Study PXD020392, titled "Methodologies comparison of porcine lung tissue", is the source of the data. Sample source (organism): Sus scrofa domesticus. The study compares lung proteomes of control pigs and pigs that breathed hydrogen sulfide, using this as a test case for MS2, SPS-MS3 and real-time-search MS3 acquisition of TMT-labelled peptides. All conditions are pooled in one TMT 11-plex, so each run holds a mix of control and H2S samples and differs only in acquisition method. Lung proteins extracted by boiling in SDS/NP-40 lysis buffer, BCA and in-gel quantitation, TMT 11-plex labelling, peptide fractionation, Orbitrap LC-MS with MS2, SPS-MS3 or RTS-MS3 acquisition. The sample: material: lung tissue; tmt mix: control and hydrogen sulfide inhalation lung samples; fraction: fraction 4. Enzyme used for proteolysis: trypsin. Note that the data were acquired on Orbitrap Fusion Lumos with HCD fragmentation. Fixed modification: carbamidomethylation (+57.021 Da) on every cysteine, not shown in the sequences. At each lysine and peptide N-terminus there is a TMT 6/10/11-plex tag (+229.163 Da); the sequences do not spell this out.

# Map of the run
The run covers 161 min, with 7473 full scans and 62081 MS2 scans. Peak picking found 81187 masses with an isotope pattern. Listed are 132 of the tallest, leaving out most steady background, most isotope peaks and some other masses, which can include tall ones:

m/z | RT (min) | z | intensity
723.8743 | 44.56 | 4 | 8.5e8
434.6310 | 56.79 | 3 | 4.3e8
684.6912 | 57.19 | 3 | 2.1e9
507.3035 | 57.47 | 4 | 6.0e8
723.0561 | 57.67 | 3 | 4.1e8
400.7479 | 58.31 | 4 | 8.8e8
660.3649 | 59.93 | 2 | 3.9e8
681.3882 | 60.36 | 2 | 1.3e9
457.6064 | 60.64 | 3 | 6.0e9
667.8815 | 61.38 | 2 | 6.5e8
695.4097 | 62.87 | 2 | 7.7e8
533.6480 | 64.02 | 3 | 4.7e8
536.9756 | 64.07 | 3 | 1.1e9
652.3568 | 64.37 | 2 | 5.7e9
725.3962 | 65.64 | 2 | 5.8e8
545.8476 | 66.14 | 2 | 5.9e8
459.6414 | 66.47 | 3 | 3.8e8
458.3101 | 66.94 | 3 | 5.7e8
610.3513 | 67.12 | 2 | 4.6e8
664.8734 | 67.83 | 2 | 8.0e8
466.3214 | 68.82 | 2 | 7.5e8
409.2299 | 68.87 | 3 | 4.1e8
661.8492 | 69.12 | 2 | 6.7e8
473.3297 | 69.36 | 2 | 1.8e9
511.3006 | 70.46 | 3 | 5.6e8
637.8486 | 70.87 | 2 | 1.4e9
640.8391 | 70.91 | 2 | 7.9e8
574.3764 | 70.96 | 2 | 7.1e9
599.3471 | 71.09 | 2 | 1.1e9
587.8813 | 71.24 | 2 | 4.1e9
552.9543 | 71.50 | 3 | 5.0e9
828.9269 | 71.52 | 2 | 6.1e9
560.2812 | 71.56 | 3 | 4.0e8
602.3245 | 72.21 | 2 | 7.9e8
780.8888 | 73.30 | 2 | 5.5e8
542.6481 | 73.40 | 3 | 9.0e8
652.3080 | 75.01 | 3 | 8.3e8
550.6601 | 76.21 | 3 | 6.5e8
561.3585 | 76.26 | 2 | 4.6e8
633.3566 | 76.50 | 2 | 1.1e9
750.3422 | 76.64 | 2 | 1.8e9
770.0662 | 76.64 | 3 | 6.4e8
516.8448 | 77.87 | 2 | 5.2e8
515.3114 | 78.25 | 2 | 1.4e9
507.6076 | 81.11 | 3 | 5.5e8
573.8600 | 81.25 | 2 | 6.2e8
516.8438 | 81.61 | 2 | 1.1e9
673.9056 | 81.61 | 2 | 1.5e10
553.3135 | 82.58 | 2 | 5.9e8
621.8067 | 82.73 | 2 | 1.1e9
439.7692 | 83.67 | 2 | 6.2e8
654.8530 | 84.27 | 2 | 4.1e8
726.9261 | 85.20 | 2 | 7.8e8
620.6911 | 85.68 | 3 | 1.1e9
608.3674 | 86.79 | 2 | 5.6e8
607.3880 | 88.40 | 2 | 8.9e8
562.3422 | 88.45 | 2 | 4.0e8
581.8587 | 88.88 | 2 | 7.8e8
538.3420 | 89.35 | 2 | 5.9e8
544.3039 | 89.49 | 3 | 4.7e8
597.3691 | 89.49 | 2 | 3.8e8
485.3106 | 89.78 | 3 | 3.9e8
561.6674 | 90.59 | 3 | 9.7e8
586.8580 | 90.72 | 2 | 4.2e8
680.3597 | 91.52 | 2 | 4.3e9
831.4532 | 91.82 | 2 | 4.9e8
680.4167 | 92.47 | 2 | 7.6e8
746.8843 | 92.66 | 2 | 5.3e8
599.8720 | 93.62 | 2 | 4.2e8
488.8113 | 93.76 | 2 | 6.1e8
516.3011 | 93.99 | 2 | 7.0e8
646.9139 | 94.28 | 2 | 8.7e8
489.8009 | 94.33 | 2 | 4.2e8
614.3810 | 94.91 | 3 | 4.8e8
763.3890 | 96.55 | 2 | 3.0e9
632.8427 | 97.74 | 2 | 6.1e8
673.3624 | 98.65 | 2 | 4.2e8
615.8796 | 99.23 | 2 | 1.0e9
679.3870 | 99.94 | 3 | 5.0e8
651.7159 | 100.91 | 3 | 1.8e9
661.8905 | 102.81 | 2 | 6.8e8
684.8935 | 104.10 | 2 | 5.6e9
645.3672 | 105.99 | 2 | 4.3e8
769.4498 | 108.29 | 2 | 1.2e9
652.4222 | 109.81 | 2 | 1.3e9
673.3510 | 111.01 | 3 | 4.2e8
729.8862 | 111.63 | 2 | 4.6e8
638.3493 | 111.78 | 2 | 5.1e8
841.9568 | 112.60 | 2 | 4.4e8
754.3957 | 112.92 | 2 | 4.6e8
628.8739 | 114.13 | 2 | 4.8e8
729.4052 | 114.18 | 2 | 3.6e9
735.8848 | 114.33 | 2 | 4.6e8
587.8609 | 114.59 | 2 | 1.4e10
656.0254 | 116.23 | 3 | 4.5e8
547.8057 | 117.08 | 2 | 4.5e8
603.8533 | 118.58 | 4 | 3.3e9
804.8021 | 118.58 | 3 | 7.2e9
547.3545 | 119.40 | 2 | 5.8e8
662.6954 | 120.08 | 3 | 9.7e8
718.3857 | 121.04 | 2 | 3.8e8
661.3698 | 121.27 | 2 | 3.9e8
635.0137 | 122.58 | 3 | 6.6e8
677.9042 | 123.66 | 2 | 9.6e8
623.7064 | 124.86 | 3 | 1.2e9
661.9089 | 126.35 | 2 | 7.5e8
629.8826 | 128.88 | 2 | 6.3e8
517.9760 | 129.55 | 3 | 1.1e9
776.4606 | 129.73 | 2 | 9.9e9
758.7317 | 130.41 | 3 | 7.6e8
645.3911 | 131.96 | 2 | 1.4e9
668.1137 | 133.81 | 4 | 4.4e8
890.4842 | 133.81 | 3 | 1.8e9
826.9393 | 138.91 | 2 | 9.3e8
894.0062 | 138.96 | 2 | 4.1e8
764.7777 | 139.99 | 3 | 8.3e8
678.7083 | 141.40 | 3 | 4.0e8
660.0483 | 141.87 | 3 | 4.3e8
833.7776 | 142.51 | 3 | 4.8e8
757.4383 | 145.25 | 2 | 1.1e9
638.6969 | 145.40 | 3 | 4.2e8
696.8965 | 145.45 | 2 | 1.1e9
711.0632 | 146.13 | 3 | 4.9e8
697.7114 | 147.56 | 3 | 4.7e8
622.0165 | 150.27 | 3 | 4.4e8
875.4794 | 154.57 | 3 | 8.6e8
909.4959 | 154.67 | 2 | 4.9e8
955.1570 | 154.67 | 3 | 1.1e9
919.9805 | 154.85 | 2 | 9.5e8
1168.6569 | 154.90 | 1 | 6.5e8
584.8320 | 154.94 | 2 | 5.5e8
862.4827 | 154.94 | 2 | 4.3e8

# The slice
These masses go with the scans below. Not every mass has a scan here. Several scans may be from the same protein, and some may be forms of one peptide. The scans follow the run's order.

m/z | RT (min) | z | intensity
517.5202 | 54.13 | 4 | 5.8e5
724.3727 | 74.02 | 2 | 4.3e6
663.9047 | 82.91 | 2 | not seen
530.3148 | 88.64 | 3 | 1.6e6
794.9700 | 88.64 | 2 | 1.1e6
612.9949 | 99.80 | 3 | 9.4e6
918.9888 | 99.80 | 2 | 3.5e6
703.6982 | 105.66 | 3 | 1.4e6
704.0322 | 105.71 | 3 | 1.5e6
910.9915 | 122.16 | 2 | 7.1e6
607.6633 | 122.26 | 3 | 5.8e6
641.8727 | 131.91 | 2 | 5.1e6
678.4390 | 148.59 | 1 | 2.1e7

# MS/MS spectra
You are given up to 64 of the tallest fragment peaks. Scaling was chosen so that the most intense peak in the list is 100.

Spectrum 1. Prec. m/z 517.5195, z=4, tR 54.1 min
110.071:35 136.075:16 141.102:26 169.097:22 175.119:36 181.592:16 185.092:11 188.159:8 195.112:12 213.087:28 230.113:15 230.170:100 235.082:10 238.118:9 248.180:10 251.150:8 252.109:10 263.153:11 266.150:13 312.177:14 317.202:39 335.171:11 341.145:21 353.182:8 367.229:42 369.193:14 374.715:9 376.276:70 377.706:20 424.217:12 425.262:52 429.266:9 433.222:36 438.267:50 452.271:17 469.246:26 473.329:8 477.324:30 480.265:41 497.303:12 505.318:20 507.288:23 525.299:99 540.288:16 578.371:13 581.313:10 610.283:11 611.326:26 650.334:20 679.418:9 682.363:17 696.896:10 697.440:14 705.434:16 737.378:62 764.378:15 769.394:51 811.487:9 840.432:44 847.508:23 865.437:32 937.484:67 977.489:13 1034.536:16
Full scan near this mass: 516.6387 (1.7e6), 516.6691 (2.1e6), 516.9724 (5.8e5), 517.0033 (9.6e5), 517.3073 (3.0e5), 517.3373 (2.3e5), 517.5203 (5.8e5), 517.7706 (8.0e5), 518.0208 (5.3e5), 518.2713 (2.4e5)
Annotated peaks: 175.119 (y1 +R), 312.177 (y2 +H), 425.262 (y3 +L), 540.288 (y4 +D), 611.326 (y5 +A), 682.363 (y6 +A), 769.394 (y7 +S), 840.432 (y8 +A), 937.484 (y9 +P), 469.246 (y9^2), 1034.536 (y10 +P), 367.229 (b1 +H), 438.267 (b2 +A), 525.299 (b3 +S), 263.153 (b3^2), 737.378 (b5 +PD), 369.193 (b5^2), 865.437 (b6 +Q), 433.222 (b6^2), 507.288 (b3-18), 424.217 (b6-18^2), 497.303 (a3), 141.102 (internal PA-28), 169.097 (internal PA), 185.092 (internal SP), 195.112 (internal PP), 213.087 (internal PD), 230.113 (internal ASA), 251.150 (internal LH), 266.150 (internal PAP), 341.145 (internal PDQ), 353.182 (internal PPAS), 110.071 (H immonium), 230.170 (tag ion)
Plausible peptides: {"HASPDQPAPPASAADLHR": 0.99}
Protein: Nuclear receptor corepressor 2 (A0A481CYV9)

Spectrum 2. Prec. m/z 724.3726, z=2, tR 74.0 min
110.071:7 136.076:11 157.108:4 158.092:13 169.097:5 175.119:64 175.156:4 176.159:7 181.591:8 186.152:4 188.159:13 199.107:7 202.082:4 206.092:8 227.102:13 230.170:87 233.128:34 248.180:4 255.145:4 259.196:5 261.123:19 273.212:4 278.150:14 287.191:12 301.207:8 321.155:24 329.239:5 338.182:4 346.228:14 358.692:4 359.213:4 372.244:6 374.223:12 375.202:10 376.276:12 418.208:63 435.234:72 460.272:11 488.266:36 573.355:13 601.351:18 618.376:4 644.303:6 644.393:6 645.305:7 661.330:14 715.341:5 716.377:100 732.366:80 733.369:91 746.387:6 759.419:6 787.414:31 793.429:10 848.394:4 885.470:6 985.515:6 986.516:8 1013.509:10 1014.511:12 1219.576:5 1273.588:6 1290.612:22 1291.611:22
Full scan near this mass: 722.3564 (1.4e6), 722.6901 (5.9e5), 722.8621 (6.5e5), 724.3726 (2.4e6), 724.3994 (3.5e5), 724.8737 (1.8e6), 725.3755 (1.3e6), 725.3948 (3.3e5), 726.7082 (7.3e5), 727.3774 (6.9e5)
Annotated peaks: 175.119 (y1 +R), 338.182 (y2 +Y), 435.234 (y3 +P), 661.330 (y5 +PE), 732.366 (y6 +A), 287.191 (b1 +G), 374.223 (b2 +S), 488.266 (b3 +N), 601.351 (b4 +L), 716.377 (b5 +D), 787.414 (b6 +A), 1013.509 (b8 +PE), 157.108 (y1-18), 158.092 (y1-17), 321.155 (y2-17), 418.208 (y3-17), 644.303 (y5-17), 715.341 (y6-17), 259.196 (a1), 346.228 (a2), 460.272 (a3), 573.355 (a4), 759.419 (a6), 985.515 (a8), 169.097 (internal AP), 199.107 (internal PE-28), 202.082 (internal SN), 227.102 (internal PE), 233.128 (internal PY-28), 261.123 (internal PY), 136.076 (Y immonium), 230.170 (tag ion), 1014.511 (b8 iso1)
Plausible peptides: {"GSNLDAPEPYR": 0.99}
Protein: DNA (cytosine-5)-methyltransferase (DNMT1, A0A4X1V3N4)

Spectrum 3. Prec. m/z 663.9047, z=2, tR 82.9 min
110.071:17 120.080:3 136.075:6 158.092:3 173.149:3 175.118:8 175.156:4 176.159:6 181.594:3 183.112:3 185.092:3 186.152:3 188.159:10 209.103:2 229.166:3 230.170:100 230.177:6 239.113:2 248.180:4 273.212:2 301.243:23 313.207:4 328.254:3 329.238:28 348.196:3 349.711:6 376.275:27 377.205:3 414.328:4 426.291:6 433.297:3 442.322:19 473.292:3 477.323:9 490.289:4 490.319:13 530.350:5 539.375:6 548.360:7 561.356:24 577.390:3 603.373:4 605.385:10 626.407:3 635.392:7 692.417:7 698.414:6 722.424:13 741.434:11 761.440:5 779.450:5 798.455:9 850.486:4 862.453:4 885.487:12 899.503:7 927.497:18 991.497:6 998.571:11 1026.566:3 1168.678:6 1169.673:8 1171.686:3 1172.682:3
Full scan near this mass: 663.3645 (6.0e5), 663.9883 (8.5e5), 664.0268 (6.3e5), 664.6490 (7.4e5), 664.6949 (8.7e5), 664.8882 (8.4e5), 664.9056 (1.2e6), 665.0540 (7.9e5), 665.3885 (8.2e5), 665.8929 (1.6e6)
Annotated peaks: 376.275 (y1 +K), 477.323 (y2 +T), 548.360 (y3 +A), 635.392 (y4 +S), 722.424 (y5 +S), 885.487 (y6 +Y), 998.571 (y7 +L), 329.238 (b1 +V), 442.322 (b2 +L), 605.385 (b3 +Y), 692.417 (b4 +S), 779.450 (b5 +S), 850.486 (b6 +A), 530.350 (y3-18), 761.440 (b5-18), 301.243 (a1), 414.328 (a2), 577.390 (a3), 136.075 (Y immonium), 230.170 (tag ion)
Plausible peptides: {"VLYSSATK": 0.99}
Protein: DNA (cytosine-5)-methyltransferase (DNMT1, A0A4X1V3N4)
Likely co-fragmented peptide: M[+15.9949]LLSDGEVTTHANK/3 at m/z 664.03, with 490.289 (b2), 490.319 (y2), 561.356 (y3), 603.373 (b3), 698.414 (y4), 862.453 (b6), 991.497 (b7)

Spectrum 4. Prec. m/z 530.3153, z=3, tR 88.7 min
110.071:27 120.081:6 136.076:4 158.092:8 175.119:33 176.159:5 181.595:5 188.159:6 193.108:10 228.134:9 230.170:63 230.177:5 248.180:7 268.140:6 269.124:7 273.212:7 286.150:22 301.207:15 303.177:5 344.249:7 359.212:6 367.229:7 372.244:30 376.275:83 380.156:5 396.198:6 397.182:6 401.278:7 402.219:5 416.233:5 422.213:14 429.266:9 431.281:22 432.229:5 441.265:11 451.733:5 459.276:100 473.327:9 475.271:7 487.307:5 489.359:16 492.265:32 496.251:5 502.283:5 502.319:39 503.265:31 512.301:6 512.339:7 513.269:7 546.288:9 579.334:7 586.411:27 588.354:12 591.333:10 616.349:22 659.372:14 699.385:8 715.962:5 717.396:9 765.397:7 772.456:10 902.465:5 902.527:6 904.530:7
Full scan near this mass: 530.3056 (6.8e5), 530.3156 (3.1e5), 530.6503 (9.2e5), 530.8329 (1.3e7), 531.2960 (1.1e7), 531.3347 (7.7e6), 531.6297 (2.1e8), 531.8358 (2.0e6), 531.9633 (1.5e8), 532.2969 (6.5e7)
Annotated peaks: 376.275 (y1 +K), 489.359 (y2 +L), 586.411 (y3 +P), 359.212 (b1 +E), 416.233 (b2 +G), 503.265 (b3 +S), 616.349 (b4 +I), 717.396 (b5 +T), 699.385 (b5-18), 475.271 (a3), 588.354 (a4), 230.170 (tag ion)
Plausible peptides: {"EGSITQGTPLK": 0.99}
Protein: Nuclear receptor corepressor 2 (A0A481CYV9)

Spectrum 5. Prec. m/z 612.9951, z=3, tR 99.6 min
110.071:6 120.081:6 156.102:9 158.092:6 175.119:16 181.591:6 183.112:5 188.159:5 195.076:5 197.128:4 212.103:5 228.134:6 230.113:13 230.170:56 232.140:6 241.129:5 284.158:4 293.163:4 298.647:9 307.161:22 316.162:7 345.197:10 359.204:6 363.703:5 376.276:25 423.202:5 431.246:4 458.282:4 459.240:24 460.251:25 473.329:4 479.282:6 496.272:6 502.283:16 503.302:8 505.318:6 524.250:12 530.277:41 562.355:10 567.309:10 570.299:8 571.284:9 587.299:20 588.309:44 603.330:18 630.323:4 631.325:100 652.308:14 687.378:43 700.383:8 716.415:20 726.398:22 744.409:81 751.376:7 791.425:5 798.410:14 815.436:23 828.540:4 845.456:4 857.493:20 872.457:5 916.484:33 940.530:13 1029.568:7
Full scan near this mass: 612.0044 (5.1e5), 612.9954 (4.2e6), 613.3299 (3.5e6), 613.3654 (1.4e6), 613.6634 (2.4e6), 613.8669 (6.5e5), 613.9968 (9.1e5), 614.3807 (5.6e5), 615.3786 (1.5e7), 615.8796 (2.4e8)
Annotated peaks: 175.119 (y1 +R), 423.202 (y3 +TM[+15.9949]), 212.103 (y3^2), 524.250 (y4 +T), 652.308 (y5 +Q), 751.376 (y6 +V), 460.251 (y12^3), 345.197 (b1 +D), 459.240 (b2 +N), 530.277 (b3 +A), 631.325 (b4 +T), 744.409 (b5 +L), 857.493 (b6 +L), 158.092 (y1-17), 359.204 (y3-64), 588.309 (y5-64), 687.378 (y6-64), 815.436 (y7-64), 916.484 (y8-64), 1029.568 (y9-64), 726.398 (b5-18), 940.530 (b7-18), 431.246 (a2), 502.283 (a3), 603.330 (a4), 716.415 (a5), 228.134 (internal QV), 230.113 (internal TQ), 230.170 (tag ion)
Plausible peptides: {"DNATLLTQVQTTM[+15.9949]R": 0.99}
Protein: Dynactin subunit 2 (DCTN2, A0A5G2QD80)

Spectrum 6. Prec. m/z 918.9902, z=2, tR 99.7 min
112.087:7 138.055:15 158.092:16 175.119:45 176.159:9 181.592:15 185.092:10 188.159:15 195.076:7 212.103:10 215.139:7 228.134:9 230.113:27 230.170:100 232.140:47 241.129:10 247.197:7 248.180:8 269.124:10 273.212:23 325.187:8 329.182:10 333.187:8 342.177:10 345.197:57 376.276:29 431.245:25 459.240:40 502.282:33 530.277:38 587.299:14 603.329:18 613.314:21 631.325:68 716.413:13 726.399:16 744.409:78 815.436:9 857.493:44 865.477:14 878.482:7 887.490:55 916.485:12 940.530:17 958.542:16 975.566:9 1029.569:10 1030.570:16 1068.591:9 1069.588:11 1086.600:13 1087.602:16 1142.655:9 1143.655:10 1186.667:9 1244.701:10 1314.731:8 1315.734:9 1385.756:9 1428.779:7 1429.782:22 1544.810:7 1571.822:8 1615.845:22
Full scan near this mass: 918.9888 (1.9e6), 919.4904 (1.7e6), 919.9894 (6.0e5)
Same neutral mass as scan 5, in a different charge state and at about the same time. Shared peaks include that scan's b1, b2, b3, b4, b5, b6 and y1.
Annotated peaks: 175.119 (y1 +R), 345.197 (b1 +D), 459.240 (b2 +N), 530.277 (b3 +A), 631.325 (b4 +T), 744.409 (b5 +L), 857.493 (b6 +L), 958.542 (b7 +T), 1086.600 (b8 +Q), 158.092 (y1-17), 815.436 (y7-64), 916.485 (y8-64), 1029.569 (y9-64), 1142.655 (y10-64), 1314.731 (y12-64), 1428.779 (y13-64), 613.314 (b4-18), 726.399 (b5-18), 940.530 (b7-18), 1068.591 (b8-18), 431.245 (a2), 502.282 (a3), 603.329 (a4), 716.413 (a5), 212.103 (internal TQ-18), 215.139 (internal TL), 228.134 (internal QV), 230.113 (internal TQ), 329.182 (internal TQV), 112.087 (R-17 immonium), 230.170 (tag ion), 1069.588 (b8-18 iso1), 1087.602 (b8 iso1), 1143.655 (y10-64 iso1), 1315.734 (y12-64 iso1)
Plausible peptides: {"DNATLLTQVQTTM[+15.9949]R": 0.99}
Protein: Dynactin subunit 2 (DCTN2, A0A5G2QD80)

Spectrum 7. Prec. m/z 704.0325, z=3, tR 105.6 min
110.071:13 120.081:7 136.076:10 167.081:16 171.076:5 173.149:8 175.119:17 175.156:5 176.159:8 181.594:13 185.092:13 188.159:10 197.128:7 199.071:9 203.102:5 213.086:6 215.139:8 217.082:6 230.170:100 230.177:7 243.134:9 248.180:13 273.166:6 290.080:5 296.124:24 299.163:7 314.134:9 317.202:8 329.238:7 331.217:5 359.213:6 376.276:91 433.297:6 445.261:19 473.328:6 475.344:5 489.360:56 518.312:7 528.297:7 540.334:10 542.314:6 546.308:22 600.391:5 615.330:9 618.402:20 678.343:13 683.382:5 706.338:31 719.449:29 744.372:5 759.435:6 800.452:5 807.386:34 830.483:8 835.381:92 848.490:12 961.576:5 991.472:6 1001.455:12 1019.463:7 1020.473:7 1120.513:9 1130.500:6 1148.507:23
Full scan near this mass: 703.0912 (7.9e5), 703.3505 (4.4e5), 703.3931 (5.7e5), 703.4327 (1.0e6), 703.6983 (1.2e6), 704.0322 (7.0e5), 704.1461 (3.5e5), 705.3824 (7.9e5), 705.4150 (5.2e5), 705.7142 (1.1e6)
Annotated peaks: 376.276 (y1 +K), 489.360 (y2 +I), 618.402 (y3 +E), 719.449 (y4 +T), 848.490 (y5 +E), 961.576 (y6 +L), 317.202 (b1 +S), 445.261 (b2 +Q), 546.308 (b3 +T), 706.338 (b4 +C), 835.381 (b5 +E), 1019.463 (b7 +PS), 1148.507 (b8 +E), 600.391 (y3-18), 830.483 (y5-18), 528.297 (b3-18), 1001.455 (b7-18), 1130.500 (b8-18), 518.312 (a3), 678.343 (a4), 807.386 (a5), 991.472 (a7), 1120.513 (a8), 167.081 (internal PS-18), 185.092 (internal PS), 199.071 (internal SE-18), 215.139 (internal EL-28), 217.082 (internal SE), 243.134 (internal EL), 290.080 (internal CE), 296.124 (internal EPS-18), 314.134 (internal EPS), 230.170 (tag ion), 1020.473 (b7 iso1)
Plausible peptides: {"SQTCEPSELETEIK as its M+1 isotope": 0.99}
Protein: DNA (cytosine-5)-methyltransferase (DNMT1, A0A4X1V3N4)

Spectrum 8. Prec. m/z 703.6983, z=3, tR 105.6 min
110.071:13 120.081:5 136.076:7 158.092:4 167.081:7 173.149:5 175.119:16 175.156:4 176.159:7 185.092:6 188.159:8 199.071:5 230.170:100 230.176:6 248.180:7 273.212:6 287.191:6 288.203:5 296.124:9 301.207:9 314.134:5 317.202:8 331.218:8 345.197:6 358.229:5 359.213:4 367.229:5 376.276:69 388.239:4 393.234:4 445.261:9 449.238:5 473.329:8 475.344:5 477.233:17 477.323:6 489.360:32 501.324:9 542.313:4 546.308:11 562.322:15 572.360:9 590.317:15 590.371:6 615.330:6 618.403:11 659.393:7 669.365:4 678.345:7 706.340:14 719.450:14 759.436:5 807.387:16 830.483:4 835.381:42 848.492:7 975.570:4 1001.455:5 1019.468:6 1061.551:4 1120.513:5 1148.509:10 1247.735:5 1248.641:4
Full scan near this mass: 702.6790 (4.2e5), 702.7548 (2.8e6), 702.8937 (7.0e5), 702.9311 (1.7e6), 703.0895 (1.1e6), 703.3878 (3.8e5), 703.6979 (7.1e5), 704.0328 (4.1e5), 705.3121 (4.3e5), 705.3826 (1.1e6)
Annotated peaks: 376.276 (y1 +K), 489.360 (y2 +I), 618.403 (y3 +E), 719.450 (y4 +T), 848.492 (y5 +E), 317.202 (b1 +S), 445.261 (b2 +Q), 546.308 (b3 +T), 706.340 (b4 +C), 835.381 (b5 +E), 1019.468 (b7 +PS), 1148.509 (b8 +E), 830.483 (y5-18), 1001.455 (b7-18), 678.345 (a4), 807.387 (a5), 1120.513 (a8), 296.124 (internal EPS-18), 314.134 (internal EPS), 230.170 (tag ion)
Plausible peptides: {"SQTCEPSELETEIK": 0.99}
Protein: DNA (cytosine-5)-methyltransferase (DNMT1, A0A4X1V3N4)

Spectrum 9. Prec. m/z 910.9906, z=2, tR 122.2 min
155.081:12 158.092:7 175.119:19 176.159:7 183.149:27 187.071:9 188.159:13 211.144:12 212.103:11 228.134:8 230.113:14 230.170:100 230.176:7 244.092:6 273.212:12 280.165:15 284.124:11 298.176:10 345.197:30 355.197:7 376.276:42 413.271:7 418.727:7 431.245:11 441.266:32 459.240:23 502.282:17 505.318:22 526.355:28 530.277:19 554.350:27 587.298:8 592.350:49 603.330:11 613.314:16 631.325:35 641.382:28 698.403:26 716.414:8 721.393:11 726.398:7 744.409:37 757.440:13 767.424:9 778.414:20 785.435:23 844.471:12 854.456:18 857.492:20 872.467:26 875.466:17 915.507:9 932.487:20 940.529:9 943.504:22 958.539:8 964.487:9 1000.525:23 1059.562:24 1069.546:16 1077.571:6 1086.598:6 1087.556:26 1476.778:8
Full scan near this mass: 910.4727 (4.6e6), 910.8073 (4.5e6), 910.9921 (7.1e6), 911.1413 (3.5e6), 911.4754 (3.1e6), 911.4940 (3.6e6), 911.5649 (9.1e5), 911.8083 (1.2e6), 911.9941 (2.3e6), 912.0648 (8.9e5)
Against scan 5, this peptide measures about 16.00 Da lighter. The peaks in common include scan 5's b1, b2, b3, b4, b5, b6 and y1.
Annotated peaks: 175.119 (y1 +R), 964.487 (y8), 1077.571 (y9 +L), 1476.778 (y13), 345.197 (b1 +D), 459.240 (b2 +N), 530.277 (b3 +A), 631.325 (b4 +T), 744.409 (b5 +L), 857.492 (b6 +L), 958.539 (b7 +T), 1086.598 (b8 +Q), 158.092 (y1-17), 1059.562 (y9-18), 613.314 (b4-18), 726.398 (b5-18), 940.529 (b7-18), 431.245 (a2), 502.282 (a3), 603.330 (a4), 716.414 (a5), 230.170 (tag ion)
Plausible peptides: {"DNATLLTQVQTTMR": 0.99}
Protein: Dynactin subunit 2 (DCTN2, A0A5G2QD80)

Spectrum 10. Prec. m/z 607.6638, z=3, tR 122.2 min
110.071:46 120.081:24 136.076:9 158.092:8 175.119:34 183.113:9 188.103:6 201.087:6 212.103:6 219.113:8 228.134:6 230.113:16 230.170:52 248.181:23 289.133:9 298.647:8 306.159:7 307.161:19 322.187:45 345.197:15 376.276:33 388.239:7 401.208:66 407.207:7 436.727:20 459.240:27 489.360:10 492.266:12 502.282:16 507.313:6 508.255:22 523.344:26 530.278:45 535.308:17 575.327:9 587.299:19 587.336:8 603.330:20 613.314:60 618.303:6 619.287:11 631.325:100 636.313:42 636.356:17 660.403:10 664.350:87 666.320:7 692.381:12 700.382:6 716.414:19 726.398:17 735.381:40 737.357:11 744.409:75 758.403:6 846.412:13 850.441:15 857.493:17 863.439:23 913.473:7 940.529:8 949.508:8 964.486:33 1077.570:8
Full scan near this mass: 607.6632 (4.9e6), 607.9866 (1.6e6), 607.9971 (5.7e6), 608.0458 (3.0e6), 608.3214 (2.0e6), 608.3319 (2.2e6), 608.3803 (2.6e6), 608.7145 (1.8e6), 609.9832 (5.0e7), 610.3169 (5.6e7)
Same neutral mass as scan 9, at another charge and at about the same time. Recurring here: that scan's b2, b3, b4, b5, b6, y1, y8 and y9.
Annotated peaks: 175.119 (y1 +R), 306.159 (y2 +M), 407.207 (y3 +T), 508.255 (y4 +T), 636.313 (y5 +Q), 735.381 (y6 +V), 863.439 (y7 +Q), 964.486 (y8 +T), 1077.570 (y9 +L), 345.197 (b1 +D), 459.240 (b2 +N), 530.278 (b3 +A), 631.325 (b4 +T), 744.409 (b5 +L), 857.493 (b6 +L), 158.092 (y1-17), 289.133 (y2-17), 618.303 (y5-18), 619.287 (y5-17), 846.412 (y7-17), 613.314 (b4-18), 726.398 (b5-18), 940.529 (b7-18), 502.282 (a3), 603.330 (a4), 716.414 (a5), 212.103 (internal TQ-18), 228.134 (internal QV), 230.113 (internal TQ), 230.170 (tag ion)
Plausible peptides: {"DNATLLTQVQTTMR": 0.99}
Protein: Dynactin subunit 2 (DCTN2, A0A5G2QD80)

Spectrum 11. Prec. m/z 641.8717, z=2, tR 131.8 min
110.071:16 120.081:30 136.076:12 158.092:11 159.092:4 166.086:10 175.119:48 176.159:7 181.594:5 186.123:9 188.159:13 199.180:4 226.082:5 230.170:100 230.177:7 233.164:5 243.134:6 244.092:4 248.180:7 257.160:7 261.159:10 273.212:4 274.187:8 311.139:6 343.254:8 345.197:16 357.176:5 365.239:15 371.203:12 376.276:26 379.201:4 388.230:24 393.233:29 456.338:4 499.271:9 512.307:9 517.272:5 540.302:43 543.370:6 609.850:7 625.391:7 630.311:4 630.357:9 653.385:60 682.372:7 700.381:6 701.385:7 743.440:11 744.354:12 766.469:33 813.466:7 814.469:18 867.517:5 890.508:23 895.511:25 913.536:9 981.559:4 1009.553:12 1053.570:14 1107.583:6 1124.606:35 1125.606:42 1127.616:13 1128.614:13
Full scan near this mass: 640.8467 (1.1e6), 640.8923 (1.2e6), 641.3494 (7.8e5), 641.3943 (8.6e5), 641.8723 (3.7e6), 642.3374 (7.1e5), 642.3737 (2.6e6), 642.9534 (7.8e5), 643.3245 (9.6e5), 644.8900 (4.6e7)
Annotated peaks: 175.119 (y1 +R), 274.187 (y2 +V), 388.230 (y3 +N), 517.272 (y4 +E), 630.357 (y5 +L), 743.440 (y6 +L), 890.508 (y7 +F), 393.233 (b1 +Y), 540.302 (b2 +F), 653.385 (b3 +L), 766.469 (b4 +L), 895.511 (b5 +E), 1009.553 (b6 +N), 158.092 (y1-17), 257.160 (y2-17), 371.203 (y3-17), 365.239 (a1), 512.307 (a2), 625.391 (a3), 867.517 (a5), 981.559 (a6), 226.082 (internal EN-18), 233.164 (internal FL-28), 243.134 (internal LE), 244.092 (internal EN), 261.159 (internal FL), 357.176 (internal LEN), 120.081 (F immonium), 136.076 (Y immonium), 230.170 (tag ion)
Plausible peptides: {"YFLLENVR": 0.99}
Protein: DNA (cytosine-5)-methyltransferase (DNMT1, A0A4X1V3N4)

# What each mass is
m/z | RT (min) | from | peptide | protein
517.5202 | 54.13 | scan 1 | HASPDQPAPPASAADLHR | Nuclear receptor corepressor 2 (A0A481CYV9)
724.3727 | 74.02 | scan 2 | GSNLDAPEPYR | DNMT1
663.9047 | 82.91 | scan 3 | VLYSSATK | DNMT1
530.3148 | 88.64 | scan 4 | EGSITQGTPLK | Nuclear receptor corepressor 2 (A0A481CYV9)
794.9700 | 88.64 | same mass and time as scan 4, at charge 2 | EGSITQGTPLK | Nuclear receptor corepressor 2 (A0A481CYV9)
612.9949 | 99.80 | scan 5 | DNATLLTQVQTTM[+15.9949]R | DCTN2
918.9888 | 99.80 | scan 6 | DNATLLTQVQTTM[+15.9949]R | DCTN2
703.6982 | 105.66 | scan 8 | SQTCEPSELETEIK | DNMT1
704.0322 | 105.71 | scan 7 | SQTCEPSELETEIK as its M+1 isotope | DNMT1
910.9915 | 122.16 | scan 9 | DNATLLTQVQTTMR | DCTN2
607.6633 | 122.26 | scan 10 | DNATLLTQVQTTMR | DCTN2
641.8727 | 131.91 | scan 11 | YFLLENVR | DNMT1
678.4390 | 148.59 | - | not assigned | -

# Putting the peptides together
- Scans 1 and 4: 2 peptides of Nuclear receptor corepressor 2 (A0A481CYV9). These scans cover residues 1471-1481 and 2024-2041 of its 2534 residues.
- Scans 2, 3, 7, 8 and 11: 4 peptides of DNA (cytosine-5)-methyltransferase (DNMT1, A0A4X1V3N4). These scans cover residues 984-991, 1045-1055, 1185-1198 and 1325-1332 of its 1699 residues.